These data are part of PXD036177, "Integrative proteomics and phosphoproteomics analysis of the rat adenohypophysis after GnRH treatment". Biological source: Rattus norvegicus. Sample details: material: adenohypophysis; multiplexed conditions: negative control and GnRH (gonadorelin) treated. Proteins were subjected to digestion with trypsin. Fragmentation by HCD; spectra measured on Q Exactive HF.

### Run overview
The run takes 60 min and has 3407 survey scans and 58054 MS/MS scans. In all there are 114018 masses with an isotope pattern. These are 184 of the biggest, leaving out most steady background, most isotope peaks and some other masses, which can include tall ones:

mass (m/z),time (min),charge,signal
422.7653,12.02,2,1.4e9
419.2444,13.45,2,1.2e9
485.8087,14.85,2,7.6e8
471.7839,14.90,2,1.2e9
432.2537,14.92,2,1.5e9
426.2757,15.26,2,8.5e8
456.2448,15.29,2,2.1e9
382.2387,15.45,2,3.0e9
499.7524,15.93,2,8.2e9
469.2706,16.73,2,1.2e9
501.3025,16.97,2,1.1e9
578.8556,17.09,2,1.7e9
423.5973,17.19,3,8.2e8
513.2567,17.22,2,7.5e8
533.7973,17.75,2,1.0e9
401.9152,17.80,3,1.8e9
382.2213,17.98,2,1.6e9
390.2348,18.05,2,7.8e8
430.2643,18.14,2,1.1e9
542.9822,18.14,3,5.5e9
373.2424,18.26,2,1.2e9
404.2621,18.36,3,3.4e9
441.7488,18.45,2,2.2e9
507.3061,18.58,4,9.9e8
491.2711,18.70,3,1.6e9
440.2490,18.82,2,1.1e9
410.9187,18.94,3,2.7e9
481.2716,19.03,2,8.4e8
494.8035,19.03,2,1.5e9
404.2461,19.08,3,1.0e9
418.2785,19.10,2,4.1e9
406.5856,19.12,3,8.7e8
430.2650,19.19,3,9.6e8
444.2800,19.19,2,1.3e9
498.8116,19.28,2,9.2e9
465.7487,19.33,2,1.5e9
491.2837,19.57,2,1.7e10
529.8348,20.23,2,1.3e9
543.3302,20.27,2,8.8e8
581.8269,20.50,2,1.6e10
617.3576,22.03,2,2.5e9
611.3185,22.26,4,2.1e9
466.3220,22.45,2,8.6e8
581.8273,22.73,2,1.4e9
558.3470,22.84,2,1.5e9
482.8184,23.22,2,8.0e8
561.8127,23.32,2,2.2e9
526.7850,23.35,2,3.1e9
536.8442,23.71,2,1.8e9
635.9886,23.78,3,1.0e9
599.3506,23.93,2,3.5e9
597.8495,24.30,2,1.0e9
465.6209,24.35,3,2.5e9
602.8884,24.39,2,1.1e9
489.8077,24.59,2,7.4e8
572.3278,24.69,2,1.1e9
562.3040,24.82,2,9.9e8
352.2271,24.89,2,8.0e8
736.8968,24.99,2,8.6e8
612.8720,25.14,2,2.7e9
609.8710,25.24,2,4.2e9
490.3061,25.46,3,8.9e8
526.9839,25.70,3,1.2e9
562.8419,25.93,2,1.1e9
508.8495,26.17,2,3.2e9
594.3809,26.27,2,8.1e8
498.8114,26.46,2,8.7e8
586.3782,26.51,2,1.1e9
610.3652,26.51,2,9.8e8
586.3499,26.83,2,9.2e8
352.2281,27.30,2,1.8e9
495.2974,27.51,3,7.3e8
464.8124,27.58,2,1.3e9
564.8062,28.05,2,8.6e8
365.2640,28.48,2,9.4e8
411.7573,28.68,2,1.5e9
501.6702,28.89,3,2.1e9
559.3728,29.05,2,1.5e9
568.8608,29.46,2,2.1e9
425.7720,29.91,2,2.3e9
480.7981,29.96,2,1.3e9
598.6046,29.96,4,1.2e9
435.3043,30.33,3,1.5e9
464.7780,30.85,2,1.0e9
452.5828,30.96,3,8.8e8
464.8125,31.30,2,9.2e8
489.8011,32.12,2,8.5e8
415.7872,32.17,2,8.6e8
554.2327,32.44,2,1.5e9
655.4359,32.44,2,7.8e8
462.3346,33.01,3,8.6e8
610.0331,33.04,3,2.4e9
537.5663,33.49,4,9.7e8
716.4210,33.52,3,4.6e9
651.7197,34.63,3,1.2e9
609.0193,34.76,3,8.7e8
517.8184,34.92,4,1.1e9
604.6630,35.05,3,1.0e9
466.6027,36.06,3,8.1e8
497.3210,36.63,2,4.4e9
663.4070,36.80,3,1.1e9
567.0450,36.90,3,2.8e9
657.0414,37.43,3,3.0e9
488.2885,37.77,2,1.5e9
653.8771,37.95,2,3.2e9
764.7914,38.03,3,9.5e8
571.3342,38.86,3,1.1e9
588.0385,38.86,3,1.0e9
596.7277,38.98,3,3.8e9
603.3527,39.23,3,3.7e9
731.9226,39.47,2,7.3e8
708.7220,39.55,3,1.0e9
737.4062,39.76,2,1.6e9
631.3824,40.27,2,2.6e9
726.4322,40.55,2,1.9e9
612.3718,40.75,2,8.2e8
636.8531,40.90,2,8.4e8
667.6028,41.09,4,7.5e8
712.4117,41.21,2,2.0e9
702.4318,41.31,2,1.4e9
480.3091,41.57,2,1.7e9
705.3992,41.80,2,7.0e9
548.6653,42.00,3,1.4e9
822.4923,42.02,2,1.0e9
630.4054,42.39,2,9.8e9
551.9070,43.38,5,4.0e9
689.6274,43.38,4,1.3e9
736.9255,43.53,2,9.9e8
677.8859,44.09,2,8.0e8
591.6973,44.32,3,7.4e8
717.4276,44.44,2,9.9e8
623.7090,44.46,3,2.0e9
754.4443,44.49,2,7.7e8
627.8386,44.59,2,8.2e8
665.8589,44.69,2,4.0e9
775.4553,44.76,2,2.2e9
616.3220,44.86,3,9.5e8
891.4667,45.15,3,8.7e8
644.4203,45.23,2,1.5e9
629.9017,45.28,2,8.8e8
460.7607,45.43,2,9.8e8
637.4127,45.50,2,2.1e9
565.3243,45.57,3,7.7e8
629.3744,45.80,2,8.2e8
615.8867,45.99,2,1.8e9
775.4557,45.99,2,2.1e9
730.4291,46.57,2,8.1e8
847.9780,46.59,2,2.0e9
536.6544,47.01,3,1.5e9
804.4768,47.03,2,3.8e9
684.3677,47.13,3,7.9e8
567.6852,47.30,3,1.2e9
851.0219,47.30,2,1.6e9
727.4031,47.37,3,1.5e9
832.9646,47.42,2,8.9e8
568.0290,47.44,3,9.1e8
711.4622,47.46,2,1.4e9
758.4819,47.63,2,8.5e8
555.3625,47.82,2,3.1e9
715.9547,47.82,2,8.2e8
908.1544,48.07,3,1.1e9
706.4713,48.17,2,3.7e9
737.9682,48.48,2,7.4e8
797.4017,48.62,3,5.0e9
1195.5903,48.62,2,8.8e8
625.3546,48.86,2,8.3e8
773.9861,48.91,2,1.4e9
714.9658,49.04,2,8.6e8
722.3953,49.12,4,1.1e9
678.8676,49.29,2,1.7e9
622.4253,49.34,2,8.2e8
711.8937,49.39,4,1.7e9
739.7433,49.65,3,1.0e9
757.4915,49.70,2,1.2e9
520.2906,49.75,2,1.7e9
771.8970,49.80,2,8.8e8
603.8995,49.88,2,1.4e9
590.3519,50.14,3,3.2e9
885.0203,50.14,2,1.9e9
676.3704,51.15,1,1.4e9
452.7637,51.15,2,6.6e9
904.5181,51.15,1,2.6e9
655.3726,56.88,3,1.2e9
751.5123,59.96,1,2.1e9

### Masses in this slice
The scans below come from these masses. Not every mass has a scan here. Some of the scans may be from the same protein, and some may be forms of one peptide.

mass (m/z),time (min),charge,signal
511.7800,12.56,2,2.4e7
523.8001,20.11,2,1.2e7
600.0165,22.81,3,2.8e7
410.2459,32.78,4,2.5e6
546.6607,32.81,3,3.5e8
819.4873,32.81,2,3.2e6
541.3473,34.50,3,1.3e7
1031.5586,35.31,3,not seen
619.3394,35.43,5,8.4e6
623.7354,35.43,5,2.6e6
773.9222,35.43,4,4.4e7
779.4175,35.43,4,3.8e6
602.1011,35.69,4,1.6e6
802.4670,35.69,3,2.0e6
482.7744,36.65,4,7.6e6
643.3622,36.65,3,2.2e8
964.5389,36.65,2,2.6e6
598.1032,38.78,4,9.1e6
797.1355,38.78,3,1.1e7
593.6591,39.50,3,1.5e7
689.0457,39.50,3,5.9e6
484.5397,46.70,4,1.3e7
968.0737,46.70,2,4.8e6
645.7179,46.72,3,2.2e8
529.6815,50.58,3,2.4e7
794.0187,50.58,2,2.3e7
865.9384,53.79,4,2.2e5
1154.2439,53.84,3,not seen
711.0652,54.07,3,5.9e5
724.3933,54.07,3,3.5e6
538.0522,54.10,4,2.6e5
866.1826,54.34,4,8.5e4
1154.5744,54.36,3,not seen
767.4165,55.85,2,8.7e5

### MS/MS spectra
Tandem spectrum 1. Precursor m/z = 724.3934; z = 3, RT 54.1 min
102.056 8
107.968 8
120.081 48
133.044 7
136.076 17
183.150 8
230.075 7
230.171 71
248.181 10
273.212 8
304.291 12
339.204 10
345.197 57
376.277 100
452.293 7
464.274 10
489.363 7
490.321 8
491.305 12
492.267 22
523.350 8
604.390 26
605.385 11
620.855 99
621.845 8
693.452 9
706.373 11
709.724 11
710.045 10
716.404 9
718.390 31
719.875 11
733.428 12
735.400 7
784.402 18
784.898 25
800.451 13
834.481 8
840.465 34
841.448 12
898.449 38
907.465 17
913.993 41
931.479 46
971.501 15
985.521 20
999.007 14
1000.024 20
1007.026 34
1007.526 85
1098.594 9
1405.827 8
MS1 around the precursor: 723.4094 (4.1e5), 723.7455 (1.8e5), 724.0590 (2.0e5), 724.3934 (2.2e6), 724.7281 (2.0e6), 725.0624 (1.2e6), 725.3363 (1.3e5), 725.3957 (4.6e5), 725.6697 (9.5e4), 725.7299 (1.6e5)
Fragment annotation: none made
Leading candidate: unidentified

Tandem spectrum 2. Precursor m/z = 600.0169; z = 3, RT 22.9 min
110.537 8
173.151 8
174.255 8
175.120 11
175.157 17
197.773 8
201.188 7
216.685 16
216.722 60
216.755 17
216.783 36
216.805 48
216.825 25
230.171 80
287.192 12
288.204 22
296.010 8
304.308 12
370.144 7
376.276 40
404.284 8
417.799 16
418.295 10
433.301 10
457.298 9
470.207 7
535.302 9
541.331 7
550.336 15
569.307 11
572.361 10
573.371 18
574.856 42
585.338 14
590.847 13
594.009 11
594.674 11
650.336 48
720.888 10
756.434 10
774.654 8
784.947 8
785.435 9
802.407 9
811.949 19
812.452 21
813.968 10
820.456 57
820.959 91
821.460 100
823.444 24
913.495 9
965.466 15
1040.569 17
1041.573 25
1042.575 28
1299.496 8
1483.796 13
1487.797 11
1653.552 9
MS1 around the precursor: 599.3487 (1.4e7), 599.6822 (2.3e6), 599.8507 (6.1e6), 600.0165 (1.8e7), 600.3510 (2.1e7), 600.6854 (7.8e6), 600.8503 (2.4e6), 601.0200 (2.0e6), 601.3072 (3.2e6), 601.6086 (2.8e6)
Fragment annotation: 230.17 is cleaved tag; 287.19 is b1+; 376.28 is y1+; 417.80 is y3++; 574.86 is y6++; 594.01 is p-H2O+++; 650.34 is b4+; 756.43 is y9++
Leading candidate: [TMT6plex]-GTFDNAETK[TMT6plex]K[TMT6plex], probability 70%
From: Cytoplasmic dynein 1 heavy chain 1 (Dync1h1, P38650), if the peptide is right

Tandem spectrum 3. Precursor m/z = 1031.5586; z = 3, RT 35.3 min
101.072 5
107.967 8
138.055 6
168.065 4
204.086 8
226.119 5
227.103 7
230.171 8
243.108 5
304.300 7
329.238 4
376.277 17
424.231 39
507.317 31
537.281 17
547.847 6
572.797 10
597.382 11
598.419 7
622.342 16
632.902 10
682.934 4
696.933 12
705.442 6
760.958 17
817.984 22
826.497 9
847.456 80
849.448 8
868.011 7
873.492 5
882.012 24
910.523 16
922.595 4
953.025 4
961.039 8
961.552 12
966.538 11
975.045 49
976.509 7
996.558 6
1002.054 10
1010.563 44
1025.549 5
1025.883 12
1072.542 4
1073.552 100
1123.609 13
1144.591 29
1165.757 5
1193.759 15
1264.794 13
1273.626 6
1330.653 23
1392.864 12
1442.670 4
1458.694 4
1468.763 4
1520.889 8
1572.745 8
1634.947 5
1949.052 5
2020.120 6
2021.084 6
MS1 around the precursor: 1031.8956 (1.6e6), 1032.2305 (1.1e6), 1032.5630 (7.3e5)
Fragment annotation: 101.07 is imm Q; 226.12 is internal-PQ; 227.10 is internal-PE; 230.17 is cleaved tag; 243.11 is internal-QN; 329.24 is b1+; 376.28 is y1+; 424.23 is y5++; 507.32 is y2+; 537.28 is y7++; 547.85 is b8++; 572.80 is y8++; 597.38 is b9++; 598.42 is b3+; 622.34 is y3+; 632.90 is b10++; 696.93 is b11++; 760.96 is b12++; 817.98 is b13++; 847.46 is y5+; 873.49 is b14-NH3++; 882.01 is b14++; 910.52 is b15++; 922.60 is b6+; 966.54 is b16-NH3++; 975.05 is b16++; 976.51 is y6+; 1002.05 is b17-NH3++; 1010.56 is b17++; 1025.55 is p-H2O+++; 1025.88 is p-NH3+++; 1073.55 is y7+; 1123.61 is b19++; 1144.59 is y8+; 1165.76 is a9+; 1193.76 is b9+; 1264.79 is b10+; 1273.63 is y9+; 1330.65 is y10+; 1392.86 is b11+; 1458.69 is y11+; 1572.75 is y12+; 1634.95 is b13+; 2020.12 is b17+
Leading candidate: [TMT6plex]-VLRPQVTAVAQQNQGEAPEPQDMK[TMT6plex], probability 99%
From: Cytoplasmic dynein 1 heavy chain 1 (Dync1h1, P38650)

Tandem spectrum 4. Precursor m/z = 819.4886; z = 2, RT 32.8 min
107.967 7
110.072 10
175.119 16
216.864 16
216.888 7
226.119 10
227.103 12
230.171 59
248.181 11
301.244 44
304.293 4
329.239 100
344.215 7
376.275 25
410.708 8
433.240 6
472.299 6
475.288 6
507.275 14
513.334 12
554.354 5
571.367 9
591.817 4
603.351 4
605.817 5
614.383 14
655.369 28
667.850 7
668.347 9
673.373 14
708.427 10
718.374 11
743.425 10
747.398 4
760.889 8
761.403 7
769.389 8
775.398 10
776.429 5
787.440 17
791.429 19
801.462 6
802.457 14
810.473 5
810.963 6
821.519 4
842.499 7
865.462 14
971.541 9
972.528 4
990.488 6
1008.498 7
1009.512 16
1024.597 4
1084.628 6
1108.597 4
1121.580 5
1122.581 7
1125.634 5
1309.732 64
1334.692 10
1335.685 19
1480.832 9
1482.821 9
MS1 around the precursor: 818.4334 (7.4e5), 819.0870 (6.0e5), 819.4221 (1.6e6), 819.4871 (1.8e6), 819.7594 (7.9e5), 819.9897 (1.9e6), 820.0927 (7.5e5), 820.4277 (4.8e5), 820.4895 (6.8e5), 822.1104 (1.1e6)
Fragment annotation: 110.07 is imm H; 226.12 is internal-PQ; 230.17 is cleaved tag; 301.24 is a1+; 329.24 is b1+; 376.28 is y1+; 513.33 is y2+; 554.35 is b3+; 614.38 is y3+; 655.37 is y9++; 743.43 is y4+; 810.47 is p-H2O++; 810.96 is p-NH3++; 842.50 is y5+; 971.54 is y6+; 1024.60 is b7+; 1084.63 is y7+; 1125.63 is b8+; 1309.73 is y9+
Leading candidate: [TMT6plex]-VPQIEVETHK[TMT6plex], probability 99%
From: Cytoplasmic dynein 1 heavy chain 1 (Dync1h1, P38650)

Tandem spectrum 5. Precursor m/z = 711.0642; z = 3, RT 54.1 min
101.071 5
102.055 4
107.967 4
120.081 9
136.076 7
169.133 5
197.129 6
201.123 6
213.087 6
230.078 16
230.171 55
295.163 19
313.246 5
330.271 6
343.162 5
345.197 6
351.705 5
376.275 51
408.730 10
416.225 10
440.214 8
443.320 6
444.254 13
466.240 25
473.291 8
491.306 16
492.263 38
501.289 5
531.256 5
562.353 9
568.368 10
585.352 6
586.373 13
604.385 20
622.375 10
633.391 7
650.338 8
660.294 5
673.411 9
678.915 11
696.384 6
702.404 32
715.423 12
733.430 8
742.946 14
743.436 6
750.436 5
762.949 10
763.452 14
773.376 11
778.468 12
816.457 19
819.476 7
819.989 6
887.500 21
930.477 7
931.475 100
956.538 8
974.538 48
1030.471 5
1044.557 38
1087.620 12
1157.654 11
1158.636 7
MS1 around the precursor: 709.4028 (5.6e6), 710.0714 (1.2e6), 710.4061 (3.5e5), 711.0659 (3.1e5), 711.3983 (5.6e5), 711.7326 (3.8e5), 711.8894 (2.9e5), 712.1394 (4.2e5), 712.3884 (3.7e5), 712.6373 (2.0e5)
Fragment annotation: 102.06 is imm E; 120.08 is imm F; 201.12 is internal-LS; 213.09 is internal-T[Dehydrated]E; 230.08 is internal-ND; 230.17 is cleaved tag; 343.16 is internal-LND; 345.20 is b1+; 376.28 is y1+; 408.73 is y5++; 440.21 is internal-PLND; 444.25 is y6++; 473.29 is y2-H2O+; 491.31 is y2+; 492.26 is b2+; 586.37 is y3-H2O+; 604.39 is y3+; 702.40 is b4+; 715.42 is y4-H2O+; 733.43 is y4+; 816.46 is b5+; 887.50 is y6+; 931.48 is b6+; 956.54 is y7-H2O+; 974.54 is y7+; 1044.56 is b7+; 1087.62 is y8+; 1157.65 is b8+
Leading candidate: [TMT6plex]-DFPLNDLLSAT[Dehydrated]ELDK[TMT6plex], probability 70%; else [TMT6plex]-DFPLNDLLS[Dehydrated]ATELDK[TMT6plex], probability 10%; else [TMT6plex]-DFPLNDLLSATE[Dehydrated]LDK[TMT6plex], probability 5%
From: Cytoplasmic dynein 1 heavy chain 1 (Dync1h1, P38650)

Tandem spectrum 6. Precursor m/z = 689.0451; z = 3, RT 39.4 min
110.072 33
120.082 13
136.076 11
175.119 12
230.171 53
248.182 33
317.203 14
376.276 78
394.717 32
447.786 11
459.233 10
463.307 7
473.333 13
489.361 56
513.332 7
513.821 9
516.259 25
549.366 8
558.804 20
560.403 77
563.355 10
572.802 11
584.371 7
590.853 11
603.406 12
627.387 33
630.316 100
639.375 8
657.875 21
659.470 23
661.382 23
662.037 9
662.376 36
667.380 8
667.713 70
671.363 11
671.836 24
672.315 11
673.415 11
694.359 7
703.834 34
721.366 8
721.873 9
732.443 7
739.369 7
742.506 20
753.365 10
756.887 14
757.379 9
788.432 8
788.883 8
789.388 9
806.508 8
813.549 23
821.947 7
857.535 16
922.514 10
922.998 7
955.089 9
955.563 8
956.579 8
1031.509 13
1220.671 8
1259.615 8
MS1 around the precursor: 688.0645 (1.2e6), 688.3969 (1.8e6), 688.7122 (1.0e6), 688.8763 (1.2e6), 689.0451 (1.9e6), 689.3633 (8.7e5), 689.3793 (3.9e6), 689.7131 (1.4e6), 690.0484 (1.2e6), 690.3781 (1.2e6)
Fragment annotation: 230.17 is cleaved tag; 376.28 is y1+; 394.72 is b4++; 459.23 is b5++; 489.36 is y2+; 516.26 is b6++; 560.40 is y3+; 572.80 is b7++; 630.32 is b8++; 659.47 is y4+; 667.71 is p-CH4SO+++; 703.83 is b9++; 742.51 is y5-CH4SO+; 753.37 is b10++; 788.43 is b4+; 788.88 is b11++; 789.39 is b11++ 13C; 806.51 is y5+; 857.54 is y6-CH4SO+; 1031.51 is b6+; 1259.62 is b8+
Leading candidate: [TMT6plex]-RWTDENIDM[Oxidation]VALK[TMT6plex], probability 99%
From: Cytoplasmic dynein 1 heavy chain 1 (Dync1h1, P38650)

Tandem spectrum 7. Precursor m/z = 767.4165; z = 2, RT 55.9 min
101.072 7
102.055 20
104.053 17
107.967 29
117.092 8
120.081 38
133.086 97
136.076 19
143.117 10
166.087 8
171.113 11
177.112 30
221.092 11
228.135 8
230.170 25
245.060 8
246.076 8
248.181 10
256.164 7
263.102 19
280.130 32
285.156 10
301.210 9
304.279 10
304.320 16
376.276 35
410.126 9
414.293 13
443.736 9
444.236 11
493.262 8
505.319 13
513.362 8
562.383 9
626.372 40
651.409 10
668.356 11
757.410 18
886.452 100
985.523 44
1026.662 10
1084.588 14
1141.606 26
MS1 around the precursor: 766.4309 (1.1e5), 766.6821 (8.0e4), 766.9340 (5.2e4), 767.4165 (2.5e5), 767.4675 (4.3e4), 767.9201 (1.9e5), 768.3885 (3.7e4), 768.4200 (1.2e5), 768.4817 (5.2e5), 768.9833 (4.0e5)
Fragment annotation: 102.06 is imm E; 104.05 is imm M; 120.08 is imm F; 143.12 is internal-GL-CO; 166.09 is y1+; 171.11 is internal-GL; 228.14 is internal-LN; 230.17 is cleaved tag; 256.16 is internal-VVG; 263.10 is y2-NH3+; 280.13 is y2+; 285.16 is internal-GLN; 301.21 is b1+; 414.29 is b2+; 626.37 is b4+; 757.41 is b5+; 886.45 is b6+; 985.52 is b7+; 1084.59 is b8+; 1141.61 is b9+
Leading candidate: [TMT6plex]-ALPDMEVVGLNF, probability 99%
From: Cytoplasmic dynein 1 heavy chain 1 (Dync1h1, P38650)

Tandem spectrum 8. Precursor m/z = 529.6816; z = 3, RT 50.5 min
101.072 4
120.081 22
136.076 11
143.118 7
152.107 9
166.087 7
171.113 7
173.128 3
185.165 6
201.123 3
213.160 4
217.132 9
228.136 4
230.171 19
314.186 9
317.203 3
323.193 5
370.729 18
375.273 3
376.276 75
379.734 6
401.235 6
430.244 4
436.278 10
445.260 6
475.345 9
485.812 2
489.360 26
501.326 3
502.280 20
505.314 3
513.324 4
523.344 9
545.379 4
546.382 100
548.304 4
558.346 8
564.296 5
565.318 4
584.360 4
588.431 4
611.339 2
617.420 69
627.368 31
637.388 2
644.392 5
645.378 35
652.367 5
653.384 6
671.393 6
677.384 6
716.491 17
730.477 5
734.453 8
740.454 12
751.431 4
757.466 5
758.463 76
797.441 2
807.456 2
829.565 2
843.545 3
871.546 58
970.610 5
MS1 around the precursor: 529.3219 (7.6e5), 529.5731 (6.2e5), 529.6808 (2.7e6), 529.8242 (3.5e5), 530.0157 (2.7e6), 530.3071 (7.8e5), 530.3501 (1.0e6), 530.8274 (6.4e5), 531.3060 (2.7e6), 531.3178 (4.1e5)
Fragment annotation: 143.12 is internal-VA-CO; 171.11 is internal-VA; 173.13 is internal-IS-CO; 185.17 is internal-LV-CO; 201.12 is internal-IS; 213.16 is internal-LV; 228.14 is internal-VAG; 230.17 is cleaved tag; 376.28 is y1+; 445.26 is b2+; 489.36 is y2+; 546.38 is y3+; 558.35 is b3+; 617.42 is y4+; 627.37 is b4-H2O+; 645.38 is b4+; 716.49 is y5+; 740.45 is b5-H2O+; 758.46 is b5+; 829.57 is y6+; 843.55 is a6+; 871.55 is b6+; 970.61 is b7+
Leading candidate: [TMT6plex]-NTISLLVAGLK[TMT6plex], probability 99%
From: Cytoplasmic dynein 1 heavy chain 1 (Dync1h1, P38650)

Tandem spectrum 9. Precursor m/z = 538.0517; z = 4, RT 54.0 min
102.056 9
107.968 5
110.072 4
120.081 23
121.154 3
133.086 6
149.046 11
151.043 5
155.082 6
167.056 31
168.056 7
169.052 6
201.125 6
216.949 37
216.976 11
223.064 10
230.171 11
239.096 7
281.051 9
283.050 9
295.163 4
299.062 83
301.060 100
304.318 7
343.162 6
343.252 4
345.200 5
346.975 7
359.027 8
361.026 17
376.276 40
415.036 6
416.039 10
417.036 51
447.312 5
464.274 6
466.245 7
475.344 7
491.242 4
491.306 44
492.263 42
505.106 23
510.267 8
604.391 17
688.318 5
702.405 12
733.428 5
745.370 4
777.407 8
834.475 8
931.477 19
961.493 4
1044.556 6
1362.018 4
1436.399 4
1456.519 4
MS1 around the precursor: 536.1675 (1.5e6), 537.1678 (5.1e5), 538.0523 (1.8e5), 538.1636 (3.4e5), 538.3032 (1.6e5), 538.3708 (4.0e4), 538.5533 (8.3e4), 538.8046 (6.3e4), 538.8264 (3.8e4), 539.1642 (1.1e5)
Fragment annotation: 102.06 is imm E; 120.08 is imm F; 230.17 is cleaved tag; 343.16 is internal-LND; 345.20 is b1+; 376.28 is y1+; 464.27 is a2+; 491.31 is y2+; 492.26 is b2+; 604.39 is y3+; 702.41 is b4+; 733.43 is y4+; 834.48 is y5+; 931.48 is b6+; 1044.56 is b7+
Leading candidate: [TMT6plex]-DFPLNDLLSATELDK[TMT6plex], probability 99%
From: Cytoplasmic dynein 1 heavy chain 1 (Dync1h1, P38650)

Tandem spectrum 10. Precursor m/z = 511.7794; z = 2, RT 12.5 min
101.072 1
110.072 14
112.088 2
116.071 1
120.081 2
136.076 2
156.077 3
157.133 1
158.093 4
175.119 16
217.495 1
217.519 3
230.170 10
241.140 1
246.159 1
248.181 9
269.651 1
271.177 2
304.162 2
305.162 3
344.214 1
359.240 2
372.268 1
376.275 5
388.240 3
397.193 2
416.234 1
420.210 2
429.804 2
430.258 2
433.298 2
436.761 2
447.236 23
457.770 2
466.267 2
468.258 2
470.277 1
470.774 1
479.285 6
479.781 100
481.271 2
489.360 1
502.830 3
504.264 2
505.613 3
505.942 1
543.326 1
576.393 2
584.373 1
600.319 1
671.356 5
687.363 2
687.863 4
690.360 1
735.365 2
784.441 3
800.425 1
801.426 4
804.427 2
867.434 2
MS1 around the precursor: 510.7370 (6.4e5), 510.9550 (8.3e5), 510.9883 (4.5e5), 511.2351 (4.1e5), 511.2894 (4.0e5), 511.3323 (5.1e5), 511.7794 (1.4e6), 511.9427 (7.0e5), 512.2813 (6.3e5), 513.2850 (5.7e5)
Fragment annotation: 112.09 is imm R-NH3; 158.09 is y1-NH3+; 175.12 is y1+; 230.17 is cleaved tag; 271.18 is y2-NH3+; 304.16 is y5++; 359.24 is y3+; 388.24 is a2+; 416.23 is b2+; 479.78 is p-CH4SO++; 543.33 is y5-CH4SO+; 600.32 is b4-CH4SO+; 671.36 is b5-CH4SO+; 784.44 is b6-CH4SO+
Leading candidate: [TMT6plex]-GEM[Oxidation]TALR, probability 90%
From: a variant or close relative of Cytoplasmic dynein 1 heavy chain 1 (Dync1h1, P38650)

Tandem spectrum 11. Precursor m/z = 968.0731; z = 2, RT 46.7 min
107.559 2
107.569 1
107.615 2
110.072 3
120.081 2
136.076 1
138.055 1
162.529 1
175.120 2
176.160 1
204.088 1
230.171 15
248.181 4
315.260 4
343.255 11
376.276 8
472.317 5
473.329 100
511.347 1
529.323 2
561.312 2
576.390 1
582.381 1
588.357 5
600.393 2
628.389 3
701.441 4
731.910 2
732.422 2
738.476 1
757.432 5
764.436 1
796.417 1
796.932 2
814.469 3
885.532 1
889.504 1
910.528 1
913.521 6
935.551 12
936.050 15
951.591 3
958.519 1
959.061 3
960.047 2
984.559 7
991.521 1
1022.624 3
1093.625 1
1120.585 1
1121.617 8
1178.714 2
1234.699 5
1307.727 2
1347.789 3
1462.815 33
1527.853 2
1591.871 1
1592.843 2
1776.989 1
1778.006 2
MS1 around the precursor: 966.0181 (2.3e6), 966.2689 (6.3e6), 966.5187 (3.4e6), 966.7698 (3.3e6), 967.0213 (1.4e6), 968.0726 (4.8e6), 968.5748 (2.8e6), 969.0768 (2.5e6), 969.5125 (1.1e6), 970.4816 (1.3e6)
Fragment annotation: 110.07 is imm H; 230.17 is cleaved tag; 315.26 is a1+; 343.26 is b1+; 376.28 is y1+; 473.33 is y2+; 529.32 is b3+; 561.31 is b9++; 588.36 is y3+; 600.39 is a4+; 628.39 is b4+; 701.44 is y4+; 731.91 is b12++; 732.42 is y12++; 757.43 is b5+; 885.53 is a7+; 913.52 is b7+; 951.59 is y6+; 959.06 is p-H2O++; 984.56 is b8+; 1022.62 is y7+; 1093.63 is a9+; 1121.62 is b9+; 1178.71 is y9+; 1234.70 is b10+; 1347.79 is b11+; 1462.82 is b12+
Leading candidate: [TMT6plex]-LEGVEGVAHIIDPK[TMT6plex], probability 99%
From: Cytoplasmic dynein 1 heavy chain 1 (Dync1h1, P38650)

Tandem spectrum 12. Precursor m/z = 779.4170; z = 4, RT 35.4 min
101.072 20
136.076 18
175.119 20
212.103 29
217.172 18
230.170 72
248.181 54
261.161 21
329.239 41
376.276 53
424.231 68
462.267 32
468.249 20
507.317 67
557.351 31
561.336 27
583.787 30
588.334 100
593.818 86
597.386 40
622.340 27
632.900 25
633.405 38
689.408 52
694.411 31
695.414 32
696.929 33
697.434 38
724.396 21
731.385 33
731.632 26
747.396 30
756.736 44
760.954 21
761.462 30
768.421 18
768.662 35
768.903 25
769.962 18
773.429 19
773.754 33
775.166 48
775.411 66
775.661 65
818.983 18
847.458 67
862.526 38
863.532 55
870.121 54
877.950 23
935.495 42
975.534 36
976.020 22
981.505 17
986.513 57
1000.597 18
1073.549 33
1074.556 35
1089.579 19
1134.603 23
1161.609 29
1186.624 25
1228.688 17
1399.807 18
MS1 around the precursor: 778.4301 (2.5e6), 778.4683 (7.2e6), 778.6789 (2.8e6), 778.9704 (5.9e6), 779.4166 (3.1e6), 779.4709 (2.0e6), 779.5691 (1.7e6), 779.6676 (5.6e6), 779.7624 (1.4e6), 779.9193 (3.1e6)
Fragment annotation: 101.07 is imm Q; 230.17 is cleaved tag; 329.24 is b1+; 376.28 is y1+; 424.23 is y5++; 507.32 is y2+; 597.39 is b9++; 622.34 is y3+; 632.90 is b10++; 633.41 is b10++ 13C; 696.93 is b11++; 697.43 is b11++ 13C; 760.95 is b12++; 761.46 is b12++ 13C; 775.17 is p-NH3++++; 775.41 is p-NH3++++ 13C; 775.66 is p-NH3++++ 13C2; 847.46 is y5+; 1073.55 is y7+; 1074.56 is y7+ 13C; 1134.60 is b19++
Leading candidate: [TMT6plex]-VLRPQVTAVAQQNQGEAPEPQDMK[TMT6plex] and a sodium ion in place of a proton (+21.982 Da), position not fixed by the fragments, probability 40%
From: Cytoplasmic dynein 1 heavy chain 1 (Dync1h1, P38650), if the peptide is right

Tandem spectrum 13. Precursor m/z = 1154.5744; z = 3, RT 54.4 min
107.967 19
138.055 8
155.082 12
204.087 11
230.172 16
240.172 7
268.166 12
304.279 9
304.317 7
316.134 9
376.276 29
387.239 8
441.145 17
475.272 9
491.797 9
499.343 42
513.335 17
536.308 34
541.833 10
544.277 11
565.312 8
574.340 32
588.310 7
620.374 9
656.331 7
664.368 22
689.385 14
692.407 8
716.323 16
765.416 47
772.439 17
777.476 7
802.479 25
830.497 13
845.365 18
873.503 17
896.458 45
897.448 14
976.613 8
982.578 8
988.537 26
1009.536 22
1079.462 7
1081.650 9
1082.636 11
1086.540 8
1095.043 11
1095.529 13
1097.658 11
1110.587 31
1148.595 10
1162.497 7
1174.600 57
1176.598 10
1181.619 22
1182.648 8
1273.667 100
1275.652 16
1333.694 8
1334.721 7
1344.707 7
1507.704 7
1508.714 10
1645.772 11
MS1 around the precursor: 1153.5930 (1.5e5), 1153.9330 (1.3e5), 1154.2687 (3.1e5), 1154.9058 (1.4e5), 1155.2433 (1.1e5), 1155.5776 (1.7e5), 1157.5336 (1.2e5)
Fragment annotation: 155.08 is internal-PG; 230.17 is cleaved tag; 268.17 is internal-PGL; 376.28 is y1+; 536.31 is y2+; 544.28 is internal-PGLFE; 664.37 is y3+; 689.39 is b4+; 765.42 is y4+; 802.48 is b5+; 873.50 is b6+; 896.46 is y5+; 988.54 is b7+; 1009.54 is y6+; 1095.04 is y17++; 1110.59 is y7+; 1174.60 is b9+; 1181.62 is y8+; 1273.67 is b10+; 1344.71 is y9+; 1645.77 is y12+
Leading candidate: [TMT6plex]-MNTLLAN[Deamidated]GEVPGLFEGDEYATLMTQC[Carbamidomethyl]K[TMT6plex], probability 99%
From: Cytoplasmic dynein 1 heavy chain 1 (Dync1h1, P38650)

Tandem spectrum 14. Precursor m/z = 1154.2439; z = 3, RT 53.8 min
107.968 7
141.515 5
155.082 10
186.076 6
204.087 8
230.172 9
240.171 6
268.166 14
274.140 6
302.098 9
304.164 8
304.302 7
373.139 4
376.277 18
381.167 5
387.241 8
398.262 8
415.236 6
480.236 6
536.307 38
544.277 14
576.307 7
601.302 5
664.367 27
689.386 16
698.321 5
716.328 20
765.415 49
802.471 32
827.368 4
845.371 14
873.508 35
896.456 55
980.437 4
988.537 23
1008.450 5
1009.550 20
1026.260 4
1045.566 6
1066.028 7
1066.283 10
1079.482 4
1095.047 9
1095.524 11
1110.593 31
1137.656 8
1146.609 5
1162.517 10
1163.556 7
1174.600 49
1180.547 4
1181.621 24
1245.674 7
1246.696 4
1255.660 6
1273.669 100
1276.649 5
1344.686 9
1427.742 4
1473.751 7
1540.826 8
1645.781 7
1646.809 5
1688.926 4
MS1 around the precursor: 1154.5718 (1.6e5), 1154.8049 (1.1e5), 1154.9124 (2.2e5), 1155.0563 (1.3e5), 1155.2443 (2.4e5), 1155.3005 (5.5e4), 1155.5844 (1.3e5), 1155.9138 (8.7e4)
Relative to scan 13, this peptide measures about 0.99 Da lighter. The peaks in common include that scan's y3+, y4+, y5+, y6+, y7+, y8+, y9+ and y12+.
Fragment annotation: 155.08 is internal-PG; 230.17 is cleaved tag; 268.17 is internal-PGL; 302.10 is internal-EGD; 376.28 is y1+; 415.24 is internal-PGLF; 536.31 is y2+; 544.28 is internal-PGLFE; 576.31 is b3+; 601.30 is internal-PGLFEG; 664.37 is y3+; 689.39 is b4+; 765.42 is y4+; 802.47 is b5+; 873.51 is b6+; 896.46 is y5+; 1009.55 is y6+; 1110.59 is y7+; 1181.62 is y8+; 1255.66 is b10-NH3+; 1344.69 is y9+; 1473.75 is y10+; 1645.78 is y12+
Leading candidate: [TMT6plex]-MNTLLANGEVPGLFEGDEYATLMTQC[Carbamidomethyl]K[TMT6plex], probability 99%
From: Cytoplasmic dynein 1 heavy chain 1 (Dync1h1, P38650)

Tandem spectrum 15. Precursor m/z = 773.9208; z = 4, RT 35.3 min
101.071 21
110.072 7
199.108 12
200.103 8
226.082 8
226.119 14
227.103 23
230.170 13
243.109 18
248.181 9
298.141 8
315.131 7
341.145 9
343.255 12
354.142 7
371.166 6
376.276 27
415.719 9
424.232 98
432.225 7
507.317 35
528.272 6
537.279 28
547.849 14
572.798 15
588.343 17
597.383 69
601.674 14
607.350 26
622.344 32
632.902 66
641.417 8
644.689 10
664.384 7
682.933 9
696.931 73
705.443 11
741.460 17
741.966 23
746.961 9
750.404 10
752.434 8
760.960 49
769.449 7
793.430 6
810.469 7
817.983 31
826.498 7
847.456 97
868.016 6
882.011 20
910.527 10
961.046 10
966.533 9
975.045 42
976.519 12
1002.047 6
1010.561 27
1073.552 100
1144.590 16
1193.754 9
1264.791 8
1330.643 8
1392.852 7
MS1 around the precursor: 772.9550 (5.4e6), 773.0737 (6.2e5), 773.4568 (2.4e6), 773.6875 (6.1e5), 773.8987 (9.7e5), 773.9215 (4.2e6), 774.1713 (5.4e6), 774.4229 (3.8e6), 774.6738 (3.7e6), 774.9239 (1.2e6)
The same neutral mass as scan 3, in a different charge state and at about the same time. Shared peaks include that scan's y3+, y5+, y5++, y7+, y7++, y8+, y8++ and y10+.
Fragment annotation: 101.07 is imm Q; 199.11 is internal-PE-CO; 200.10 is internal-AQ; 226.12 is internal-PQ; 227.10 is internal-PE; 230.17 is cleaved tag; 243.11 is internal-QN; 298.14 is internal-EAP; 315.13 is internal-QGE; 341.15 is internal-PQD; 371.17 is internal-QQN; 376.28 is y1+; 415.72 is y5-NH3++; 424.23 is y5++; 507.32 is y2+; 528.27 is y7-H2O++; 537.28 is y7++; 547.85 is b8++; 572.80 is y8++; 597.38 is b9++; 622.34 is y3+; 632.90 is b10++; 696.93 is b11++; 750.40 is y4+; 760.96 is b12++; 817.98 is b13++; 847.46 is y5+; 882.01 is b14++; 910.53 is b15++; 966.53 is b16-NH3++; 975.05 is b16++; 1002.05 is b17-NH3++; 1010.56 is b17++; 1073.55 is y7+; 1144.59 is y8+; 1193.75 is b9+; 1264.79 is b10+; 1330.64 is y10+; 1392.85 is b11+
Leading candidate: [TMT6plex]-VLRPQVTAVAQQNQGEAPEPQDMK[TMT6plex], probability 99%
From: Cytoplasmic dynein 1 heavy chain 1 (Dync1h1, P38650)

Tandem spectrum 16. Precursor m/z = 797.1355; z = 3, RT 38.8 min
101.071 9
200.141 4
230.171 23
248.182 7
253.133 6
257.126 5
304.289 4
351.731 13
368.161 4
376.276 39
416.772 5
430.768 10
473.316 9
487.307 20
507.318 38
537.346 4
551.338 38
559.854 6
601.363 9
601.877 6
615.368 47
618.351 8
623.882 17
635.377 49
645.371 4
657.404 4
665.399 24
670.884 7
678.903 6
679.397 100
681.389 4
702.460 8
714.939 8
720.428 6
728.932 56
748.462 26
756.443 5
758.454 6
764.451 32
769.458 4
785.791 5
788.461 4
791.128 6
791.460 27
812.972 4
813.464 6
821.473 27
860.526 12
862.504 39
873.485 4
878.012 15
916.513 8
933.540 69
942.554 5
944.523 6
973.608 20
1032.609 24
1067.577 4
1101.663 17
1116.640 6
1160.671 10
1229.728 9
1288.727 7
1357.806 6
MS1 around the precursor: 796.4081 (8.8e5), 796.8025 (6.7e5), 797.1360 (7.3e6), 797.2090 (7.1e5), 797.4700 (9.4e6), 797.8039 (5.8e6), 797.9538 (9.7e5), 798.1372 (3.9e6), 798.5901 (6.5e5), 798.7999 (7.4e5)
Fragment annotation: 101.07 is imm Q; 230.17 is cleaved tag; 257.13 is internal-QQ; 351.73 is b2++; 376.28 is y1+; 430.77 is b4++; 487.31 is b5++; 507.32 is y2+; 551.34 is b6++; 615.37 is b7++; 618.35 is y3-NH3+; 635.38 is y3+; 670.88 is b8-NH3++; 679.40 is b8++; 702.46 is b2+; 728.93 is b9++; 748.46 is y4+; 764.45 is b10++; 791.13 is p-H2O+++; 791.46 is p-NH3+++; 821.47 is b11++; 860.53 is b4+; 862.50 is y5+; 878.01 is b12++; 916.51 is y6-NH3+; 933.54 is y6+; 973.61 is b5+; 1032.61 is y7+; 1101.66 is b6+; 1160.67 is y8+; 1229.73 is b7+; 1288.73 is y9+
Leading candidate: [TMT6plex]-K[TMT6plex]DSAIQQQVANLQMK[TMT6plex], probability 99%
From: Cytoplasmic dynein 1 heavy chain 1 (Dync1h1, P38650)

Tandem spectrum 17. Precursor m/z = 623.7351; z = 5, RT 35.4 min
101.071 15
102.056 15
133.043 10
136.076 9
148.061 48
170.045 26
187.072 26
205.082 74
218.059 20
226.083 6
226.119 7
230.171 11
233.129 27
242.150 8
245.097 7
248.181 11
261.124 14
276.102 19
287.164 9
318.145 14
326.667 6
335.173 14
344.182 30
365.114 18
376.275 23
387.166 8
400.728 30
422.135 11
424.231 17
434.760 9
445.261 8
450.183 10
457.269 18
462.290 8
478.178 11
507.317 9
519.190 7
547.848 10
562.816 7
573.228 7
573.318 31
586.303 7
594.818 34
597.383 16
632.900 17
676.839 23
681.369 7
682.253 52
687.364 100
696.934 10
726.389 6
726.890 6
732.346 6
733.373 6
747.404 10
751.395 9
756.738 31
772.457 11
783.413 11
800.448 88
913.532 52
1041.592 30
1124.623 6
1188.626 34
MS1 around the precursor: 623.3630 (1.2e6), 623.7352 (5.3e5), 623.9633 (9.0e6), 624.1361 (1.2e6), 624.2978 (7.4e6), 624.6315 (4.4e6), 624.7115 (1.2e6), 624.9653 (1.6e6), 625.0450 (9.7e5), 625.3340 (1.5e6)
Fragment annotation: 101.07 is imm Q; 102.06 is imm E; 230.17 is cleaved tag; 376.28 is y1+; 424.23 is y5++; 507.32 is y2+; 547.85 is b8++; 597.38 is b9++; 632.90 is b10++; 696.93 is b11++; 733.37 is y4-NH3+
Leading candidate: [TMT6plex]-VLRPQVTAVAQQNQGEAPEPQDMK[TMT6plex] with a sodium ion in place of a proton (+21.982 Da); the site is not settled, probability 40%
From: Cytoplasmic dynein 1 heavy chain 1 (Dync1h1, P38650), if the peptide is right

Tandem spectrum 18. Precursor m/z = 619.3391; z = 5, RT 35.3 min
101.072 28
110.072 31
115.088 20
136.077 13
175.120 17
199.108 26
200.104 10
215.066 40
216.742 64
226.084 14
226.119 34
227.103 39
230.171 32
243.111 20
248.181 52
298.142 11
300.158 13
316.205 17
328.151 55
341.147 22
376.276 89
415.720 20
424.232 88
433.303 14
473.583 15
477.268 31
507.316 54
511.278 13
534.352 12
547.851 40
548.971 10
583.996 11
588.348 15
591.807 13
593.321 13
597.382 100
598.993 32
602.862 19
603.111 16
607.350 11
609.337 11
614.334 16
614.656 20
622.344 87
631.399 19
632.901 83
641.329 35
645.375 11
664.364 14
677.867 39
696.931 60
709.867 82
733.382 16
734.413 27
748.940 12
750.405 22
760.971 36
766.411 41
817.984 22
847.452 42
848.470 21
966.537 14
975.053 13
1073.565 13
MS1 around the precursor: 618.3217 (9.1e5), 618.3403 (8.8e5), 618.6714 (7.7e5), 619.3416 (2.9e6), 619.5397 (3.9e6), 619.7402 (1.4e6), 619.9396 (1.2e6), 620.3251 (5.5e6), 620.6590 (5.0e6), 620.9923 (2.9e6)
Same neutral mass as scan 15, at another charge and at about the same time. The peaks in common include that scan's b16++, y1+, y2+, y3+, y4+, y5+, y5++ and y7+.
Fragment annotation: 101.07 is imm Q; 199.11 is internal-PE-CO; 200.10 is internal-AQ; 226.12 is internal-PQ; 227.10 is internal-PE; 230.17 is cleaved tag; 243.11 is internal-QN; 298.14 is internal-EAP; 341.15 is internal-PQD; 376.28 is y1+; 415.72 is y5-NH3++; 424.23 is y5++; 507.32 is y2+; 547.85 is b8++; 597.38 is b9++; 622.34 is y3+; 632.90 is b10++; 696.93 is b11++; 733.38 is y4-NH3+; 750.41 is y4+; 760.97 is b12++; 817.98 is b13++; 847.45 is y5+; 966.54 is b16-NH3++; 975.05 is b16++; 1073.57 is y7+
Leading candidate: [TMT6plex]-VLRPQVTAVAQQNQGEAPEPQDMK[TMT6plex], probability 99%
From: Cytoplasmic dynein 1 heavy chain 1 (Dync1h1, P38650)

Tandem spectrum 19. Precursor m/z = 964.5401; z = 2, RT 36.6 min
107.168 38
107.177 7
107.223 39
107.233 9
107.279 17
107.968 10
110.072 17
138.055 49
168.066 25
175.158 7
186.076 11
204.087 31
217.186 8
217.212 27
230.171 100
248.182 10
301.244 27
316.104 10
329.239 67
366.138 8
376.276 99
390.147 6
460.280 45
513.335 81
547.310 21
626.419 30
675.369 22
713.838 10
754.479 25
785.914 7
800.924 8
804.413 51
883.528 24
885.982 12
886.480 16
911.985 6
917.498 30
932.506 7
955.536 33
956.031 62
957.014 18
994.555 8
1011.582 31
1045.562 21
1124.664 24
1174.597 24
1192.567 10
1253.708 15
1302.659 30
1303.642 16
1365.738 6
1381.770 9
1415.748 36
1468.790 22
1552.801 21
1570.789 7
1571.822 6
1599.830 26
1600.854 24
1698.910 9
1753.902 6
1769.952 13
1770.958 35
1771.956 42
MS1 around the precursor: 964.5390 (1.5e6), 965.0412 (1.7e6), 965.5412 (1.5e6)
Fragment annotation: 110.07 is imm H; 230.17 is cleaved tag; 301.24 is a1+; 329.24 is b1+; 376.28 is y1+; 460.28 is b2+; 513.34 is y2+; 547.31 is b3+; 626.42 is y3+; 675.37 is b4+; 754.48 is y4+; 804.41 is b5+; 883.53 is y5+; 917.50 is b6+; 955.54 is p-H2O++; 956.03 is p-NH3++; 994.56 is y6-NH3+; 1011.58 is y6+; 1045.56 is b7+; 1124.66 is y7+; 1174.60 is b8+; 1253.71 is y8+; 1302.66 is b9+; 1381.77 is y9+; 1415.75 is b10+; 1468.79 is y10+; 1552.80 is b11+; 1599.83 is y11+
Leading candidate: [TMT6plex]-VMSQEIQEQLHK[TMT6plex], probability 99%
From: Cytoplasmic dynein 1 heavy chain 1 (Dync1h1, P38650)

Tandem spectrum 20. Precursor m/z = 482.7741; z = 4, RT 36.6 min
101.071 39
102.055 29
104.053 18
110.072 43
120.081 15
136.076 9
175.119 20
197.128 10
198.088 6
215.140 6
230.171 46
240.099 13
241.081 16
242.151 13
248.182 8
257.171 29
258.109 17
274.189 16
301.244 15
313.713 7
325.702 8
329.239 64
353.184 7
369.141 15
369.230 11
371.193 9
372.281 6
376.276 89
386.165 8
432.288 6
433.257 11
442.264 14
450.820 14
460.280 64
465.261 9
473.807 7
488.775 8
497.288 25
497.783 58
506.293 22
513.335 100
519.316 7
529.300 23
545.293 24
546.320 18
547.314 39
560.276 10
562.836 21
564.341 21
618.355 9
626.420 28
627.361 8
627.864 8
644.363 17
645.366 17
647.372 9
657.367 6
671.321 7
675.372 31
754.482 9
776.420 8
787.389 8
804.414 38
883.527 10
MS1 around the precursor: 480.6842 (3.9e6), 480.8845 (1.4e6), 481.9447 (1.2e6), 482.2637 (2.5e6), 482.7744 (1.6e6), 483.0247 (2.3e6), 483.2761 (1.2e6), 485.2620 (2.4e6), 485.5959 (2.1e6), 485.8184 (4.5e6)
The same neutral mass as scan 19, at another charge and at about the same time. Shared peaks include scan 19's b3+, b4+, b5+, y1+, y2+, y3+, y4+ and y5+.
Fragment annotation: 101.07 is imm Q; 102.06 is imm E; 104.05 is imm M; 110.07 is imm H; 230.17 is cleaved tag; 240.10 is internal-QE-H2O; 242.15 is internal-IQ; 257.17 is y2++; 258.11 is internal-QE; 301.24 is a1+; 313.71 is y3++; 329.24 is b1+; 353.18 is internal-QEI-H2O; 369.23 is y4-NH3++; 371.19 is internal-QEI; 376.28 is y1+; 386.17 is internal-QEQ; 432.29 is a2+; 433.26 is y5-H2O++; 442.26 is y5++; 460.28 is b2+; 497.29 is y6-H2O++; 497.78 is y6-NH3++; 506.29 is y6++; 513.34 is y2+; 519.32 is a3+; 529.30 is b3-H2O+; 547.31 is b3+; 562.84 is y7++; 618.36 is y8-H2O++; 626.42 is y3+; 627.36 is y8++; 627.86 is y8++ 13C; 647.37 is a4+; 657.37 is b4-H2O+; 675.37 is b4+; 754.48 is y4+; 776.42 is a5+; 787.39 is b5-NH3+; 804.41 is b5+; 883.53 is y5+
Leading candidate: [TMT6plex]-VMSQEIQEQLHK[TMT6plex], probability 99%
From: Cytoplasmic dynein 1 heavy chain 1 (Dync1h1, P38650)

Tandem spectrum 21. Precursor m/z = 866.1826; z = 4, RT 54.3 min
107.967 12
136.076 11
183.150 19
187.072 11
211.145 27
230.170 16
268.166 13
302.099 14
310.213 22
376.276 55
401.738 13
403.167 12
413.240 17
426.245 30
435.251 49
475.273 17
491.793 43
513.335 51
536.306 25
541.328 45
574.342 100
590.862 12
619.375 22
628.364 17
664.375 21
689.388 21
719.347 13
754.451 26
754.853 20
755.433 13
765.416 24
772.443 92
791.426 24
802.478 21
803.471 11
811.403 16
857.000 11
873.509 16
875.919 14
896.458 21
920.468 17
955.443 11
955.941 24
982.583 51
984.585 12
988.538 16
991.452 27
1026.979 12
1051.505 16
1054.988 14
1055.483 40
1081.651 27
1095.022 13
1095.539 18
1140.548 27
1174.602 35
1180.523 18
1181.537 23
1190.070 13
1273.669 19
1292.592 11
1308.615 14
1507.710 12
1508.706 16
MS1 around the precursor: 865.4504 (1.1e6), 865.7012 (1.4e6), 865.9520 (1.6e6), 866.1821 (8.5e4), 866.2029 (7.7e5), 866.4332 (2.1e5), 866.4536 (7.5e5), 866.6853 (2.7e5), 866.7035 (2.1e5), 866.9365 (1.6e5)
The same neutral mass as scan 13, in a different charge state and at about the same time. Shared peaks include that scan's b9+, b10+, y1+, y2+, y3+, y4+, y5+ and y17++.
Fragment annotation: 136.08 is imm Y; 230.17 is cleaved tag; 376.28 is y1+; 536.31 is y2+; 664.38 is y3+; 689.39 is b4+; 765.42 is y4+; 802.48 is b5+; 873.51 is b6+; 896.46 is y5+; 988.54 is b7+; 1095.02 is y17++; 1174.60 is b9+; 1273.67 is b10+
Leading candidate: [TMT6plex]-MNTLLAN[Deamidated]GEVPGLFEGDEYATLMTQC[Carbamidomethyl]K[TMT6plex], probability 90%
From: Cytoplasmic dynein 1 heavy chain 1 (Dync1h1, P38650)

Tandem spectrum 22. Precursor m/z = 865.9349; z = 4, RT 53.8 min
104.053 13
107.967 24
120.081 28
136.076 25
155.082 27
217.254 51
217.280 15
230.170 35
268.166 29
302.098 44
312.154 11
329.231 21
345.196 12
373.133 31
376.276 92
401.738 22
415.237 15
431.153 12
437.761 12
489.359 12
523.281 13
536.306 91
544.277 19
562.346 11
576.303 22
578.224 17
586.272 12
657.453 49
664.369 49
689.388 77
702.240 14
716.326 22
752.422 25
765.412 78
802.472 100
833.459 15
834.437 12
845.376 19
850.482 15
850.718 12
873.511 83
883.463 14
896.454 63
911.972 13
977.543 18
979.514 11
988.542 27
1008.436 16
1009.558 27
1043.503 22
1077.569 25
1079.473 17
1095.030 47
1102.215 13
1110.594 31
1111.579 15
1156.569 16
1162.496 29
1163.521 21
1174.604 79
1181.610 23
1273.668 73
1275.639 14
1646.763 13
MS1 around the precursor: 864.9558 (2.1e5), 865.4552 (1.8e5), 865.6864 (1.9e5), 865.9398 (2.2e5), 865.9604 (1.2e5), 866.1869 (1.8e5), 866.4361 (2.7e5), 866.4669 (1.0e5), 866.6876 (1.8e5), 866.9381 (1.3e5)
Same neutral mass as scan 14, in a different charge state and at about the same time. Shared peaks include that scan's b6+, y1+, y2+, y3+, y4+, y5+, y7+ and y8+.
Fragment annotation: 104.05 is imm M; 120.08 is imm F; 136.08 is imm Y; 155.08 is internal-PG; 230.17 is cleaved tag; 268.17 is internal-PGL; 302.10 is internal-EGD; 376.28 is y1+; 415.24 is internal-PGLF; 536.31 is y2+; 544.28 is internal-PGLFE; 576.30 is b3+; 664.37 is y3+; 689.39 is b4+; 765.41 is y4+; 802.47 is b5+; 873.51 is b6+; 896.45 is y5+; 1095.03 is y17++; 1110.59 is y7+; 1181.61 is y8+
Leading candidate: [TMT6plex]-MNTLLANGEVPGLFEGDEYATLMTQC[Carbamidomethyl]K[TMT6plex], probability 90%
From: Cytoplasmic dynein 1 heavy chain 1 (Dync1h1, P38650)

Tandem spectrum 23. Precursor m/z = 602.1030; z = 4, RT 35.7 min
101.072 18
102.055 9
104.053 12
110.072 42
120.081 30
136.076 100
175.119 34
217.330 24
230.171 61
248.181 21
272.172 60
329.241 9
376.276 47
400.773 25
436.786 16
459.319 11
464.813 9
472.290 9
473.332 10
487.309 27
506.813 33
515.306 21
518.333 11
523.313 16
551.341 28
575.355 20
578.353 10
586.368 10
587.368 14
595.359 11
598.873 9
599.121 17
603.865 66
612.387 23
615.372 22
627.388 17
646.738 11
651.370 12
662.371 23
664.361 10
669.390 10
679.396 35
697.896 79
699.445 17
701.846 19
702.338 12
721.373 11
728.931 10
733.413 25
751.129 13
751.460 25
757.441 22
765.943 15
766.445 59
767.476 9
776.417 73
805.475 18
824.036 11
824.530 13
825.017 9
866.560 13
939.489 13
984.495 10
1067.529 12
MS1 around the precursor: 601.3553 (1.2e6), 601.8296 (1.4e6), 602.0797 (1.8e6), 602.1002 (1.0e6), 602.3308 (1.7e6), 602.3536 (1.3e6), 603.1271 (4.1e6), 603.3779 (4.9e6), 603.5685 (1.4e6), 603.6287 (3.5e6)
Compared with scan 16, the neutral mass is about 16.00 Da heavier. Recurring here: that scan's b5++, b6++, b7++, b8++, b9++ and y1+. Shifted by that mass: scan 16's y2+ to 523.31, y3+ to 651.37.
Fragment annotation: 101.07 is imm Q; 104.05 is imm M; 230.17 is cleaved tag; 376.28 is y1+; 487.31 is b5++; 523.31 is y2+; 551.34 is b6++; 615.37 is b7++; 651.37 is y3+; 679.40 is b8++; 728.93 is b9++
Leading candidate: [TMT6plex]-K[TMT6plex]DSAIQQQVANLQM[Oxidation]K[TMT6plex], probability 90%
From: Cytoplasmic dynein 1 heavy chain 1 (Dync1h1, P38650)

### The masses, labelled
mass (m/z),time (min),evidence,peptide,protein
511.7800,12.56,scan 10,[TMT6plex]-GEM[Oxidation]TALR,a variant or close relative of Dync1h1
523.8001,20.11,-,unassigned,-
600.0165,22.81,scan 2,[TMT6plex]-GTFDNAETK[TMT6plex]K[TMT6plex] (uncertain),"Dync1h1, if the peptide is right"
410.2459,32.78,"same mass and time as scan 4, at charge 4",[TMT6plex]-VPQIEVETHK[TMT6plex],Dync1h1
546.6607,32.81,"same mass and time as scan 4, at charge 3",[TMT6plex]-VPQIEVETHK[TMT6plex],Dync1h1
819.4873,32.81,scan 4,[TMT6plex]-VPQIEVETHK[TMT6plex],Dync1h1
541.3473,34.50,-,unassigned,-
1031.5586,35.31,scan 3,[TMT6plex]-VLRPQVTAVAQQNQGEAPEPQDMK[TMT6plex],Dync1h1
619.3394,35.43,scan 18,[TMT6plex]-VLRPQVTAVAQQNQGEAPEPQDMK[TMT6plex],Dync1h1
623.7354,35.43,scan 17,[TMT6plex]-VLRPQVTAVAQQNQGEAPEPQDMK[TMT6plex] with a sodium ion in place of a proton (+21.982 Da); the site is not settled (only a guess),"Dync1h1, if the peptide is right"
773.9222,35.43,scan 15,[TMT6plex]-VLRPQVTAVAQQNQGEAPEPQDMK[TMT6plex],Dync1h1
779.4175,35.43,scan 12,"[TMT6plex]-VLRPQVTAVAQQNQGEAPEPQDMK[TMT6plex], carrying a sodium ion in place of a proton (+21.982 Da) at an undetermined site (only a guess)","Dync1h1, if the peptide is right"
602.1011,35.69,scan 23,[TMT6plex]-K[TMT6plex]DSAIQQQVANLQM[Oxidation]K[TMT6plex],Dync1h1
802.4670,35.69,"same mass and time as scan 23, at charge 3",[TMT6plex]-K[TMT6plex]DSAIQQQVANLQM[Oxidation]K[TMT6plex],Dync1h1
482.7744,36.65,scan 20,[TMT6plex]-VMSQEIQEQLHK[TMT6plex],Dync1h1
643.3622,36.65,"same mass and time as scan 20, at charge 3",[TMT6plex]-VMSQEIQEQLHK[TMT6plex],Dync1h1
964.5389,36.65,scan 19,[TMT6plex]-VMSQEIQEQLHK[TMT6plex],Dync1h1
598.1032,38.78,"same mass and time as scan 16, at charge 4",[TMT6plex]-K[TMT6plex]DSAIQQQVANLQMK[TMT6plex],Dync1h1
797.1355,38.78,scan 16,[TMT6plex]-K[TMT6plex]DSAIQQQVANLQMK[TMT6plex],Dync1h1
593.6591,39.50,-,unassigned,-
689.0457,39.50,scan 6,[TMT6plex]-RWTDENIDM[Oxidation]VALK[TMT6plex],Dync1h1
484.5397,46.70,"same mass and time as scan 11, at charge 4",[TMT6plex]-LEGVEGVAHIIDPK[TMT6plex],Dync1h1
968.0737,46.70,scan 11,[TMT6plex]-LEGVEGVAHIIDPK[TMT6plex],Dync1h1
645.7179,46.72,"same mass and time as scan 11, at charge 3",[TMT6plex]-LEGVEGVAHIIDPK[TMT6plex],Dync1h1
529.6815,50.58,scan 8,[TMT6plex]-NTISLLVAGLK[TMT6plex],Dync1h1
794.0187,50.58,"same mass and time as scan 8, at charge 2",[TMT6plex]-NTISLLVAGLK[TMT6plex],Dync1h1
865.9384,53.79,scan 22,[TMT6plex]-MNTLLANGEVPGLFEGDEYATLMTQC[Carbamidomethyl]K[TMT6plex],Dync1h1
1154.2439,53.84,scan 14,[TMT6plex]-MNTLLANGEVPGLFEGDEYATLMTQC[Carbamidomethyl]K[TMT6plex],Dync1h1
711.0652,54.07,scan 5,[TMT6plex]-DFPLNDLLSAT[Dehydrated]ELDK[TMT6plex] (site uncertain),Dync1h1
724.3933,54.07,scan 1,unassigned,-
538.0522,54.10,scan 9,[TMT6plex]-DFPLNDLLSATELDK[TMT6plex],Dync1h1
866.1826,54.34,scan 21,[TMT6plex]-MNTLLAN[Deamidated]GEVPGLFEGDEYATLMTQC[Carbamidomethyl]K[TMT6plex],Dync1h1
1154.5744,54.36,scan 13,[TMT6plex]-MNTLLAN[Deamidated]GEVPGLFEGDEYATLMTQC[Carbamidomethyl]K[TMT6plex],Dync1h1
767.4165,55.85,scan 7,[TMT6plex]-ALPDMEVVGLNF,Dync1h1

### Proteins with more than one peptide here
- Scans 3, 4, 5, 6, 7, 8, 9, 10, 11, 13, 14, 15, 16, 18, 19, 20, 21, 22 and 23: 11 peptides of Cytoplasmic dynein 1 heavy chain 1 (Dync1h1, P38650) or of its close relatives. Scans 2, 12 and 17 may belong here too.